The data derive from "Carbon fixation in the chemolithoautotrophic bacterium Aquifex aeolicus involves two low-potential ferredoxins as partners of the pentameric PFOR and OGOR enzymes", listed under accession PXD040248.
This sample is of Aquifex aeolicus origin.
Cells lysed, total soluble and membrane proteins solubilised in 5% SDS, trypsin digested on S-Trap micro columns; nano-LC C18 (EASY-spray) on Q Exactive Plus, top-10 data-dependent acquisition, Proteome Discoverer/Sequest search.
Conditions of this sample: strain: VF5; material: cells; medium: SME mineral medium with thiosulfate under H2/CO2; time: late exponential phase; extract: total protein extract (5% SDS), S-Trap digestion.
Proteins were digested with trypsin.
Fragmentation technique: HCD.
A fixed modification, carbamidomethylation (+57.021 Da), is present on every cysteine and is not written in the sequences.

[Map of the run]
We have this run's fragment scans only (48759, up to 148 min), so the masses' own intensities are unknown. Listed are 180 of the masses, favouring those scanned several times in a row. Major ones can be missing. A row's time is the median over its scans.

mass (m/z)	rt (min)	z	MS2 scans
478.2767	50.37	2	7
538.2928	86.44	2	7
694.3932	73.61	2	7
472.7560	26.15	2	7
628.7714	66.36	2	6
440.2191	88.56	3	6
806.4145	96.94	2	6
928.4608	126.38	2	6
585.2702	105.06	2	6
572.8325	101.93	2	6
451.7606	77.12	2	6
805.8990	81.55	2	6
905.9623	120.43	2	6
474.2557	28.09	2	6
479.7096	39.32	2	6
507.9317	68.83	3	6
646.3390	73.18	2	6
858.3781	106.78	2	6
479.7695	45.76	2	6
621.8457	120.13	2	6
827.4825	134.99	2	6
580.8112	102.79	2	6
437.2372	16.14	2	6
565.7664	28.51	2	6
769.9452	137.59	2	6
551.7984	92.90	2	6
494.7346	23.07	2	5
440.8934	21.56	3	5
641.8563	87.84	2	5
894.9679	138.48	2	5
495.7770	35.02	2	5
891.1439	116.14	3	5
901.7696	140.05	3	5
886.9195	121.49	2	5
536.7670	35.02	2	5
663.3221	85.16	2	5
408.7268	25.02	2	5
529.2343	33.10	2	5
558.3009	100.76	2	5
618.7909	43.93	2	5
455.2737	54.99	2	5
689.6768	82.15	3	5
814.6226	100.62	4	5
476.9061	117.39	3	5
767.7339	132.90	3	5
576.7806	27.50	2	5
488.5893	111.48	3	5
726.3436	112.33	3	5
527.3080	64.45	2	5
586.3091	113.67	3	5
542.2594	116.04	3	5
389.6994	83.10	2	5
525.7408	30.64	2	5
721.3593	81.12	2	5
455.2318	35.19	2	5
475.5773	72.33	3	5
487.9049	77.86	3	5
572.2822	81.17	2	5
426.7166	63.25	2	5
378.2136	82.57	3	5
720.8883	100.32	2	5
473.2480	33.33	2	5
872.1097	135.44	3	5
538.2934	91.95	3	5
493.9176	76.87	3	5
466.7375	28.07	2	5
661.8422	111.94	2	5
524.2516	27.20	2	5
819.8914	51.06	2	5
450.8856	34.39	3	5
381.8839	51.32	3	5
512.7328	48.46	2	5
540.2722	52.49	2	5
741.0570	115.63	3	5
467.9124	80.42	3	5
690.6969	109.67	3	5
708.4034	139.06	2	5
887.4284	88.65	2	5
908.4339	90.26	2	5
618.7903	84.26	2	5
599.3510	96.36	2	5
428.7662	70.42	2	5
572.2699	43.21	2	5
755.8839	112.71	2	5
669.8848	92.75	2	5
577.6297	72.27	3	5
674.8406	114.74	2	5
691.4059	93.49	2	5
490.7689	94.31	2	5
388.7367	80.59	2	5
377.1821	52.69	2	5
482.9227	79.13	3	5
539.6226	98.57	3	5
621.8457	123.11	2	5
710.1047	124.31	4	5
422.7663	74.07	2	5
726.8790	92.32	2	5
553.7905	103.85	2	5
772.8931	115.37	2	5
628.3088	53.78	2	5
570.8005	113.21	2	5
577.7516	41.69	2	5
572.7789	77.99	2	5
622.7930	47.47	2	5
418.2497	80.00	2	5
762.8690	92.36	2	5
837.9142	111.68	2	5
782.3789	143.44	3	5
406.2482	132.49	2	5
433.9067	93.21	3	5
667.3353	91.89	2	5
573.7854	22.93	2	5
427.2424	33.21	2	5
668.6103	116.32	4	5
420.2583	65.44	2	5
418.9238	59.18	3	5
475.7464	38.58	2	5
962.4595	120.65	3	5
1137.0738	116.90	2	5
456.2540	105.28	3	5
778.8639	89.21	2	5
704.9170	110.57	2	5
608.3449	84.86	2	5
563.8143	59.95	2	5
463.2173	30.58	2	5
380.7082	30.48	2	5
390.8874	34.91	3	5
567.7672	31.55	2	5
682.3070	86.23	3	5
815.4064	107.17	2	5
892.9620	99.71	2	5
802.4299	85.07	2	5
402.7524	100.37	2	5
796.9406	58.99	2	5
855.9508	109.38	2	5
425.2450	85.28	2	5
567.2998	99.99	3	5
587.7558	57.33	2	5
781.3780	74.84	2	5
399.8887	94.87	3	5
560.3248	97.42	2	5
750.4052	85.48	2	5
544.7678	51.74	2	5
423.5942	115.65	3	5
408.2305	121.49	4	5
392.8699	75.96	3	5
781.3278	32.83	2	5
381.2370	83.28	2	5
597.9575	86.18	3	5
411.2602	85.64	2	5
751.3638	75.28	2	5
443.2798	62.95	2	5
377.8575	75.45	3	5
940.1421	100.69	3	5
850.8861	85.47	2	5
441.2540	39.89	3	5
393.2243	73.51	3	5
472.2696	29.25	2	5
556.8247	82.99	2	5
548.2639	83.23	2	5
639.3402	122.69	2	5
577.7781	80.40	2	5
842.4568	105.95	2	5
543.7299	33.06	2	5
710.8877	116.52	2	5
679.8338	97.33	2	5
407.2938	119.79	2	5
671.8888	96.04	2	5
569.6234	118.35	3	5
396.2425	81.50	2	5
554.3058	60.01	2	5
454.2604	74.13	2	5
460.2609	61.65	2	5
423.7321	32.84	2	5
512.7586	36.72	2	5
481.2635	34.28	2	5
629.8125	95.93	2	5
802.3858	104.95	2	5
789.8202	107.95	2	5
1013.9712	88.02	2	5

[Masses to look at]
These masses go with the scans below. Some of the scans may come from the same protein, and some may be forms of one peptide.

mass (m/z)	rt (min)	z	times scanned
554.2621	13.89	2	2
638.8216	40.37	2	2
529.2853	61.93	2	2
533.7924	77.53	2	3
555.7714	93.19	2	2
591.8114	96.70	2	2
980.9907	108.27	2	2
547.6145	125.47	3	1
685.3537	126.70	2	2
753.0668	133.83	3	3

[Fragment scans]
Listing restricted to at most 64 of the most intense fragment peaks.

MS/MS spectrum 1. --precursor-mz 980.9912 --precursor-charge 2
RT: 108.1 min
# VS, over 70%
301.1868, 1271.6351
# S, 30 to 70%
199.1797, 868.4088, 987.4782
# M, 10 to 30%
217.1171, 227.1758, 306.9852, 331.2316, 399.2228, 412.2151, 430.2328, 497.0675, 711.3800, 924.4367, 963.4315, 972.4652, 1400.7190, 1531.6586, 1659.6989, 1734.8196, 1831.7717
Assignment: ILGDYQGNLFENHEAIK
ID confidence: probable
Fragment assignments: a2 = 199.18; b2 = 227.18; y3 = 331.23; b4 = 399.22; y6 = 711.38; y16^2 = 924.44; precursor-NH3^2 = 972.47; y8 = 987.48; y11 = 1271.64; y15 = 1734.82

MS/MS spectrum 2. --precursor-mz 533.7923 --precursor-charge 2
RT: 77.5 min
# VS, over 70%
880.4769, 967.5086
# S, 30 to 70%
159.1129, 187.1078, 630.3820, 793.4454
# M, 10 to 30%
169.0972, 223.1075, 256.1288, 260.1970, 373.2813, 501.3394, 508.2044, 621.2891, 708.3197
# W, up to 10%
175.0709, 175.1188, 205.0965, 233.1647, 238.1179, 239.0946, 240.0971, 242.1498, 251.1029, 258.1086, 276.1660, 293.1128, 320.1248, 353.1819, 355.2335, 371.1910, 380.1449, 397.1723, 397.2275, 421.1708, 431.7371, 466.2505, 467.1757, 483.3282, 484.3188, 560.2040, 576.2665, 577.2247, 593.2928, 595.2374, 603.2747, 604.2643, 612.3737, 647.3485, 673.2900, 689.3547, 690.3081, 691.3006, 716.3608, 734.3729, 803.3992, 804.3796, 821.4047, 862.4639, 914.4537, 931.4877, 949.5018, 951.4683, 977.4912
Assignment: VSSYEQLLK
ID confidence: confident
Fragment assignments: a2 = 159.11; b2-H2O = 169.10; int. SS = 175.07; b2 = 187.11; int. SY-CO = 223.11; int. EQ-H2O = 240.10; int. QL = 242.15; int. SY = 251.10; b3-H2O = 256.13; int. EQ = 258.11; y2 = 260.20; int. YE = 293.11; int. EQL-H2O = 353.18; int. QLL = 355.23; int. EQL = 371.19; y3 = 373.28; int. SYE = 380.14; y6^2 = 397.23; int. YEQ = 421.17; y7-H2O^2 = 431.74; int. SSYE = 467.18; y4-H2O = 483.33; y4 = 501.34; int. SYEQ = 508.20; y5-H2O = 612.37; y5 = 630.38; y6 = 793.45; y7-H2O = 862.46; y7 = 880.48; y8-H2O = 949.50; y8 = 967.51

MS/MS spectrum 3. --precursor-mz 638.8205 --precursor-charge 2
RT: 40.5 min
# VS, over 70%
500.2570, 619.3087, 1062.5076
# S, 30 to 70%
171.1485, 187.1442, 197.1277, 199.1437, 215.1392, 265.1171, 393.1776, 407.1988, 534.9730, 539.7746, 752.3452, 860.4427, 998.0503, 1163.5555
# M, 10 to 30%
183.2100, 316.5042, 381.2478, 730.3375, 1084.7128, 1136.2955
Assignment: ITSDLQSEANAK
ID confidence: probable
Fragment assignments: a2 = 187.14; b2-H2O = 197.13; b2 = 215.14; y6 = 619.31; y7-NH3 = 730.34; y8 = 860.44; y10 = 1062.51; y11 = 1163.56

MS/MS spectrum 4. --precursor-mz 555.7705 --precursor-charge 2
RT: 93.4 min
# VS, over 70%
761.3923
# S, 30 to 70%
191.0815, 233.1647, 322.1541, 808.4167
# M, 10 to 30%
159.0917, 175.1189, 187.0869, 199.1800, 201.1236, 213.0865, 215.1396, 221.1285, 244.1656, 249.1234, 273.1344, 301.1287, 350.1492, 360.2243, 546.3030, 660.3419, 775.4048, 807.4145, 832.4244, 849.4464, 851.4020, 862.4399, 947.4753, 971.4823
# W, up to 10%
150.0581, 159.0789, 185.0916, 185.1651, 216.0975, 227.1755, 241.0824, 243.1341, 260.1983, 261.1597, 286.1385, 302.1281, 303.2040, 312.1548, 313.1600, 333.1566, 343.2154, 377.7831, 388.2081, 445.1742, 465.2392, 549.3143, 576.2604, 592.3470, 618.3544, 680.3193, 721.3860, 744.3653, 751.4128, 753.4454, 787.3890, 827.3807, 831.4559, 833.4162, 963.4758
Assignment: YWTNWGGVK
ID confidence: confident
Fragment assignments: imm W = 159.09; int. WGG = 301.13; y3 = 303.20; a2 = 322.15; b2 = 350.15; y4 = 360.22; y8-H2O^2 = 465.24; y5 = 546.30; y6 = 660.34; y7-NH3 = 744.37; y7 = 761.39; y8 = 947.48

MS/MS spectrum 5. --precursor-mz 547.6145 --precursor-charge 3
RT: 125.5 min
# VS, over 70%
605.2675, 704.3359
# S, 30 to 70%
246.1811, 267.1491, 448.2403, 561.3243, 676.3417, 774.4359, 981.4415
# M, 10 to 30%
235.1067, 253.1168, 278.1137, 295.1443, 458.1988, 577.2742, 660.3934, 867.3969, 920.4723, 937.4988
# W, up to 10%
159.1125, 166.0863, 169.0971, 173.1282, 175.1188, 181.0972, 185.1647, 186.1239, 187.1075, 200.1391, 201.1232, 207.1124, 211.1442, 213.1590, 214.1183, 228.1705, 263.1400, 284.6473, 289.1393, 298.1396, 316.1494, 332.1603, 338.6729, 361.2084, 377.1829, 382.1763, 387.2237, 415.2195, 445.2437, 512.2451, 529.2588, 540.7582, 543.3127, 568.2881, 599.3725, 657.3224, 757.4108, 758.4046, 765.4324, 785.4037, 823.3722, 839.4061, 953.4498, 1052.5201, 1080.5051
Assignment: DRGEFVYNVLSDVK
ID confidence: confident
Fragment assignments: int. LS-CO = 173.13; int. VL-CO = 185.16; int. NV-CO = 186.12; int. LS = 201.12; int. VL = 213.16; int. NV = 214.12; y2-H2O = 228.17; y2 = 246.18; int. VY = 263.14; int. YN = 278.11; int. LSD-H2O = 298.14; int. LSD = 316.15; y3 = 361.21; int. VYN = 377.18; int. VLSD = 415.22; y4 = 448.24; b4 = 458.20; b9^2 = 540.76; y5-H2O = 543.31; y5 = 561.32; a5 = 577.27; b5 = 605.27; y6 = 660.39; y12-H2O^2 = 676.34; b6 = 704.34; y7-NH3 = 757.41; y7 = 774.44; a7 = 839.41; b7 = 867.40; y8-NH3 = 920.47; y8 = 937.50; a8 = 953.45; b8 = 981.44; a9 = 1052.52; b9 = 1080.51

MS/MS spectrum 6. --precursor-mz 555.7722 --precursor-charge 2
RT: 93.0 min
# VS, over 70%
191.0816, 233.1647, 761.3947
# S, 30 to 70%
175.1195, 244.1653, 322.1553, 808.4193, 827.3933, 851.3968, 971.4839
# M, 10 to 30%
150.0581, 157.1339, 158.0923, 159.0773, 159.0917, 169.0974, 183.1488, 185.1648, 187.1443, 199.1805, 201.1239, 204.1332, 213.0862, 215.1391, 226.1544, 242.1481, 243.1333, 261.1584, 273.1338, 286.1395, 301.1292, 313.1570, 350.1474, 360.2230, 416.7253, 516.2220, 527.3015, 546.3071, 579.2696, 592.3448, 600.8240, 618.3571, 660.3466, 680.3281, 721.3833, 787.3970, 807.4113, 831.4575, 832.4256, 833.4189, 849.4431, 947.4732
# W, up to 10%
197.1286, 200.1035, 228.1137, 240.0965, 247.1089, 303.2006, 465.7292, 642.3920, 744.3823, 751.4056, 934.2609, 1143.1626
The same precursor as scan 4 and at about the same time. Shared peaks include scan 4's b2, y3, y4, y5, y6, y7 and y8.
Assignment: YWTNWGGVK
ID confidence: confident
Fragment assignments: imm W = 159.09; int. WGG = 301.13; y3 = 303.20; a2 = 322.16; b2 = 350.15; y4 = 360.22; y8-NH3^2 = 465.73; y5 = 546.31; y6 = 660.35; y7-NH3 = 744.38; y7 = 761.39; y8 = 947.47

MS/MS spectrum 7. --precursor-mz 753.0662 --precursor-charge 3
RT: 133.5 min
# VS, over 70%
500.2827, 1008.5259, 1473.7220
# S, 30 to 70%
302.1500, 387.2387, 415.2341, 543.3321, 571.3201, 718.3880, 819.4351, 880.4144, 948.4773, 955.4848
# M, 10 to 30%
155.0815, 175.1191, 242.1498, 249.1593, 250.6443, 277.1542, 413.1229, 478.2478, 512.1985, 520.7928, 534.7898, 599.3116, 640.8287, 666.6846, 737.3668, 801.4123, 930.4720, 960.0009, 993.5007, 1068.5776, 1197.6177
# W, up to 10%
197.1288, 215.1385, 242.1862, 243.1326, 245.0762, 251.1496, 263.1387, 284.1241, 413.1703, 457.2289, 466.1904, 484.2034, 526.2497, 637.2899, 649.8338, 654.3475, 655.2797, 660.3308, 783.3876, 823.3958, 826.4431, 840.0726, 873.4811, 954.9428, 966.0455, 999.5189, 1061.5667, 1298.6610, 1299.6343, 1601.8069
Assignment: GAIPGFLKPGEEIETFAPLDR
ID confidence: confident
Fragment assignments: int. PG = 155.08; y1 = 175.12; int. EI-CO = 215.14; b3 = 242.15; int. LK = 242.19; int. EI = 243.13; y4^2 = 250.64; int. PGE = 284.12; int. PGF = 302.15; int. IPGF = 415.23; y4 = 500.28; int. PGEEI = 526.25; int. PGFLK = 543.33; y5 = 571.32; y11^2 = 660.33; y6 = 718.39; y13^2 = 737.37; y14^2 = 801.41; y7 = 819.44; y8-H2O = 930.47; y8 = 948.48; y17^2 = 960.00; y18-H2O^2 = 999.52; y18^2 = 1008.53; y9 = 1061.57; y13 = 1473.72; y14 = 1601.81

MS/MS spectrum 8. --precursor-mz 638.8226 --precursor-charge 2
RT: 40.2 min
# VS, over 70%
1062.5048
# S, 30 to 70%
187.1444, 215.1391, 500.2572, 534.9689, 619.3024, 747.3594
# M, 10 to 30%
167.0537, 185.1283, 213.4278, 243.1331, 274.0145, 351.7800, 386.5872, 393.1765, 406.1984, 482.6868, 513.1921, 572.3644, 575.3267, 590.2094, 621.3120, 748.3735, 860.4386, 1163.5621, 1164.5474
The same precursor as scan 3 and at about the same time. Shared peaks include that scan's b2, y6, y8, y10 and y11.
Assignment: ITSDLQSEANAK
ID confidence: probable
Fragment assignments: a2 = 187.14; b2 = 215.14; y6 = 619.30; y7 = 747.36; y8 = 860.44; y10 = 1062.50; y11 = 1163.56

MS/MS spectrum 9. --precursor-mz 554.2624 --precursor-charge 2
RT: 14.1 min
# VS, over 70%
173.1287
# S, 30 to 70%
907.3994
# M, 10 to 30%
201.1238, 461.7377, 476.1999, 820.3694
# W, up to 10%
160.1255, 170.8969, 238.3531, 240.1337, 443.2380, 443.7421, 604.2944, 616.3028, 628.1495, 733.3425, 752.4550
Assignment: SISSEKPSSEG
ID confidence: confident
Fragment assignments: a2 = 173.13; b2 = 201.12; y5 = 476.20; y6 = 604.29; y7 = 733.34; y8 = 820.37; y9 = 907.40

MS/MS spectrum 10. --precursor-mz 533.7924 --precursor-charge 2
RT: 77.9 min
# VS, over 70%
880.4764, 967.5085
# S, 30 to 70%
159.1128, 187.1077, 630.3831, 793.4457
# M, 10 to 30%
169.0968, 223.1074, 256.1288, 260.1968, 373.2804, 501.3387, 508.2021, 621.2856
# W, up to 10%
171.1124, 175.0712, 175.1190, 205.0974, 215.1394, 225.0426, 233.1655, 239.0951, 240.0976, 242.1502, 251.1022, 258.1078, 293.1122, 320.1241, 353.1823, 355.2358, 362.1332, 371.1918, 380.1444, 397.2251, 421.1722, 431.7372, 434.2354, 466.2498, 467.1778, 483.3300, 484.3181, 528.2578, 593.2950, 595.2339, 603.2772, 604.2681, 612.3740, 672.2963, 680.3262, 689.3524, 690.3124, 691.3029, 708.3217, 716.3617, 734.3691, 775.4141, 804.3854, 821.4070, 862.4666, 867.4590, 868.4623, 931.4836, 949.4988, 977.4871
Same precursor as scan 2 and at about the same time. The peaks in common include that scan's y2, y3, y4, y5, y6, y6^2, y7 and y8.
Assignment: VSSYEQLLK
ID confidence: confident
Fragment assignments: a2 = 159.11; b2-H2O = 169.10; int. SS = 175.07; b2 = 187.11; int. SY-CO = 223.11; int. EQ-H2O = 240.10; int. QL = 242.15; int. SY = 251.10; b3-H2O = 256.13; int. EQ = 258.11; y2 = 260.20; int. YE = 293.11; int. EQL-H2O = 353.18; int. QLL = 355.24; int. SYE-H2O = 362.13; int. EQL = 371.19; y3 = 373.28; int. SYE = 380.14; y6^2 = 397.23; int. YEQ = 421.17; y7-H2O^2 = 431.74; int. SSYE = 467.18; y4-H2O = 483.33; y4 = 501.34; int. SYEQ = 508.20; y5-H2O = 612.37; y5 = 630.38; y6 = 793.45; y7-H2O = 862.47; y7 = 880.48; y8-H2O = 949.50; y8 = 967.51

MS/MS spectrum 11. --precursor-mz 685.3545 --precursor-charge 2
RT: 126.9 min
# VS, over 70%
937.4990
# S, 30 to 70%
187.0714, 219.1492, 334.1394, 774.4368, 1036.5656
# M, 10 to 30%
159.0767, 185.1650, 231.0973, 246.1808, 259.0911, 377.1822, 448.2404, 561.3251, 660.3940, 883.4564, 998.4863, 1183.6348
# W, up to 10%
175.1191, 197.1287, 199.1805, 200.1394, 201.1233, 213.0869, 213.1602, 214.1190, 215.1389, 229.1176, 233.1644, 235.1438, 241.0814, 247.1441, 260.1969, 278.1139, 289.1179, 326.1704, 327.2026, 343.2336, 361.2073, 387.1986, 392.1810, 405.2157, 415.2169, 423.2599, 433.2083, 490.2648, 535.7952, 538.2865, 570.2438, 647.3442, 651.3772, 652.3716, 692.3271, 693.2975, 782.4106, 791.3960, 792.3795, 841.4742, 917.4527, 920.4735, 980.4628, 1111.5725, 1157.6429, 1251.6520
Compared with scan 5, this peptide measures about 271.13 Da lighter. Shared peaks include that scan's y2, y3, y4, y5, y6, y7 and y8. Moved by the same mass: scan 5's b4 to 187.07 (b2 here), b5 to 334.14 (b3 here), b6 to 433.21 (b4 here).
Assignment: GEFVYNVLSDVK
ID confidence: confident
Fragment assignments: a2 = 159.08; int. VL-CO = 185.17; b2 = 187.07; int. LS = 201.12; int. VL = 213.16; int. NV = 214.12; int. FV-CO = 219.15; y2 = 246.18; int. FV = 247.14; int. YN = 278.11; int. NVL = 327.20; b3 = 334.14; y3 = 361.21; int. VYN = 377.18; a4 = 405.22; int. VLSD = 415.22; b4 = 433.21; y4 = 448.24; int. YNVL = 490.26; y5 = 561.33; y6 = 660.39; y7 = 774.44; y8-NH3 = 920.47; y8 = 937.50; y9 = 1036.57; y10 = 1183.63

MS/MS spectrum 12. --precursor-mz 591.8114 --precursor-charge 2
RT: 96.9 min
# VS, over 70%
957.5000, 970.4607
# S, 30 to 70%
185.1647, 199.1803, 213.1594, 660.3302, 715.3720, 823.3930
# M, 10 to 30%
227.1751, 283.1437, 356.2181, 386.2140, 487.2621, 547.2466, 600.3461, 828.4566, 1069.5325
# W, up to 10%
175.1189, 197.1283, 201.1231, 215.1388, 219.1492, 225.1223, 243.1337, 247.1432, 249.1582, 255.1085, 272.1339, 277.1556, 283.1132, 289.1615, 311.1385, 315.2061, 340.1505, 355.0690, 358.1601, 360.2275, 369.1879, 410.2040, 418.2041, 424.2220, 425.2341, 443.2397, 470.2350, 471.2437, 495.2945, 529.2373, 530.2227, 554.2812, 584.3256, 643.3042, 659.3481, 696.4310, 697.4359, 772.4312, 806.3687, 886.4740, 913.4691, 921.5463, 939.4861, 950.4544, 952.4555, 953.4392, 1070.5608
Assignment: IVFYIEENR
ID confidence: confident
Fragment assignments: y1 = 175.12; a2 = 185.16; b2 = 213.16; int. IE-CO = 215.14; int. VF-CO = 219.15; int. IE-H2O = 225.12; int. IE = 243.13; int. VF = 247.14; int. YI-CO = 249.16; y2-NH3 = 272.13; int. YI = 277.16; int. FY-CO = 283.14; y2 = 289.16; int. FY = 311.14; b3 = 360.23; int. VFY = 410.20; y3 = 418.20; int. FYI = 424.22; y4-H2O = 529.24; y4-NH3 = 530.22; y4 = 547.25; y5-NH3 = 643.30; y5 = 660.33; y6-NH3 = 806.37; y6 = 823.39; y7-H2O = 952.46; y7-NH3 = 953.44; y7 = 970.46; y8 = 1069.53
Likely also present: IIEIDITPNR, charge 2, m/z 592.34; its peaks: b2 = 227.18; b3 = 356.22; y3 = 386.21; y4 = 487.26; b5 = 584.33; y5 = 600.35; y6 = 715.37; y7 = 828.46; y8 = 957.50

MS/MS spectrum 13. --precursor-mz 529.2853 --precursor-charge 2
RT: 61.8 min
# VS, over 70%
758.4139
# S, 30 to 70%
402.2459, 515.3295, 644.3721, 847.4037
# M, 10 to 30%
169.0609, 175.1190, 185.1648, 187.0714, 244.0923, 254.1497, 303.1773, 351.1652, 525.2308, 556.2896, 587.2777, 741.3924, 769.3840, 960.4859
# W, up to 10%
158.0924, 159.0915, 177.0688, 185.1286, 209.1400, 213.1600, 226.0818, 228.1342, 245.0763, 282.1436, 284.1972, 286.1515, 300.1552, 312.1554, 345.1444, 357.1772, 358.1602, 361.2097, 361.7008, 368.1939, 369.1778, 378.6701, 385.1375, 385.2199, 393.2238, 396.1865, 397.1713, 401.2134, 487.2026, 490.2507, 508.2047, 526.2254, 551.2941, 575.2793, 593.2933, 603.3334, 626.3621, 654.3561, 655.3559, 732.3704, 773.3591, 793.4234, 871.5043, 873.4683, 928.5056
Assignment: EGINEIVQR
ID confidence: confident
Fragment assignments: y1-NH3 = 158.09; b2-H2O = 169.06; y1 = 175.12; b2 = 187.07; int. NE-H2O = 226.08; int. IN = 228.13; int. NE = 244.09; b3-H2O = 282.14; y2-NH3 = 286.15; b3 = 300.16; y2 = 303.18; int. INE = 357.18; y3-NH3 = 385.22; b4-H2O = 396.19; b4-NH3 = 397.17; y3 = 402.25; y4 = 515.33; b5-H2O = 525.23; y5-H2O = 626.36; y5 = 644.37; y6-NH3 = 741.39; y6 = 758.41; y7 = 871.50
Likely also present: VIDEIEVDK, charge 2, m/z 530.28; its peaks: b2 = 213.16; y3 = 361.21; y4 = 490.25; y5 = 603.33; y7 = 847.40; y8 = 960.49

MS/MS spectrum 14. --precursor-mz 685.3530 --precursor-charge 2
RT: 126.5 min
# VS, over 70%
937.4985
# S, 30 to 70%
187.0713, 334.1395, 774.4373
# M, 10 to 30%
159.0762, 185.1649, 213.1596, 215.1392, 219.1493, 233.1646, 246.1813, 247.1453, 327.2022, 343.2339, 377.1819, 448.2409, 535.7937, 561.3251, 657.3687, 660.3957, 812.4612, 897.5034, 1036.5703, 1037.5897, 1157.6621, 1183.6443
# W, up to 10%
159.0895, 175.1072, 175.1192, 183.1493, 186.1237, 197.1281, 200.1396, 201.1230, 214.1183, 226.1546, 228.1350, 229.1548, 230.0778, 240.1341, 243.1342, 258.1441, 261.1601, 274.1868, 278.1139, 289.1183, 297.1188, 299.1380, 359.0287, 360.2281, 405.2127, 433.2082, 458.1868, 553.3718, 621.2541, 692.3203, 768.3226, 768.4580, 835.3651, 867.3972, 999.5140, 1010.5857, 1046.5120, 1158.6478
The same precursor as scan 11 and at about the same time. The peaks in common include that scan's y2, y4, y5, y6, y7, y8, y9 and y10.
Assignment: GEFVYNVLSDVK
ID confidence: confident
Fragment assignments: a2 = 159.08; int. VL-CO = 185.16; int. NV-CO = 186.12; b2 = 187.07; int. LS = 201.12; int. VL = 213.16; int. NV = 214.12; int. FV-CO = 219.15; y2-NH3 = 229.15; y2 = 246.18; int. FV = 247.15; int. YN = 278.11; int. NVL = 327.20; b3 = 334.14; int. VYN = 377.18; a4 = 405.21; b4 = 433.21; y4 = 448.24; y5 = 561.33; y6 = 660.40; y7 = 774.44; y8 = 937.50; y9 = 1036.57; y10 = 1183.64

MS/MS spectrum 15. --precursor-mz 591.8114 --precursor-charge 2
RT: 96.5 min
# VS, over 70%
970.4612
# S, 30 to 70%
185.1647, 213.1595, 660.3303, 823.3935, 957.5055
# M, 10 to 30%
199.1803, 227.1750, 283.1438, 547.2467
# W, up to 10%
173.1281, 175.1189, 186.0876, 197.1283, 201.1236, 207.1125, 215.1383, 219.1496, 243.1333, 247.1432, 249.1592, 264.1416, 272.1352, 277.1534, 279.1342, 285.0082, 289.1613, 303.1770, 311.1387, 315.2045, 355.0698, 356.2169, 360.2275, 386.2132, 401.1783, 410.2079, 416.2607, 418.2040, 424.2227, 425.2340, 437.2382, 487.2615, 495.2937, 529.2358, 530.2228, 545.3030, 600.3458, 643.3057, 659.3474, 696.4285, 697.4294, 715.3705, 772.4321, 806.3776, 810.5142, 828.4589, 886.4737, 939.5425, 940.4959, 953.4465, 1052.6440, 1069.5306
The same precursor as scan 12 and at about the same time. The peaks in common include scan 12's y1, y2, y3, y4, y5, y6, y7 and y8.
Assignment: IVFYIEENR
ID confidence: confident
Fragment assignments: y1 = 175.12; a2 = 185.16; b2 = 213.16; int. IE-CO = 215.14; int. VF-CO = 219.15; int. IE = 243.13; int. VF = 247.14; int. YI-CO = 249.16; y2-NH3 = 272.14; int. YI = 277.15; int. FY-CO = 283.14; y2 = 289.16; int. FY = 311.14; b3 = 360.23; y3-NH3 = 401.18; int. VFY = 410.21; y3 = 418.20; int. FYI = 424.22; y4-H2O = 529.24; y4-NH3 = 530.22; y4 = 547.25; y5-NH3 = 643.31; y5 = 660.33; y6 = 823.39; y7 = 970.46; y8 = 1069.53
Likely also present: IIEIDITPNR, charge 2, m/z 592.34; its peaks: b2 = 227.18; b3 = 356.22; y3 = 386.21; y4 = 487.26; y5 = 600.35; y6 = 715.37; y7 = 828.46; y8 = 957.51

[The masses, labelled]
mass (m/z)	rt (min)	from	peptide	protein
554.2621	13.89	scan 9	SISSEKPSSEG	DUF3467 domain-containing protein (O67051)
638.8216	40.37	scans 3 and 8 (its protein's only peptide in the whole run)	ITSDLQSEANAK	topA (rests on one peptide)
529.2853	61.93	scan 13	EGINEIVQR	aq_271
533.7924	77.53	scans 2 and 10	VSSYEQLLK	aq_271
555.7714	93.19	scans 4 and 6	YWTNWGGVK	DUF3467 domain-containing protein (O67051)
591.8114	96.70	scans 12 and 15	IVFYIEENR	aq_271
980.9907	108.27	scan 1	ILGDYQGNLFENHEAIK	aq_271
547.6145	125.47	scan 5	DRGEFVYNVLSDVK	aq_271
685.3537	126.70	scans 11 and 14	GEFVYNVLSDVK	aq_271
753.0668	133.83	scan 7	GAIPGFLKPGEEIETFAPLDR	aq_271

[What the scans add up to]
- Scans 1, 2, 5, 7, 10, 11, 12, 13, 14 and 15: 7 peptides of Uncharacterized protein aq_271 (aq_271, O66628). These scans cover residues 256-281, 321-341, 348-365 and 378-391 of its 403 residues.
- Scans 4, 6 and 9: 2 peptides of DUF3467 domain-containing protein (aq_904, O67051). These scans cover residues 71-79 and 159-169 of its 169 residues.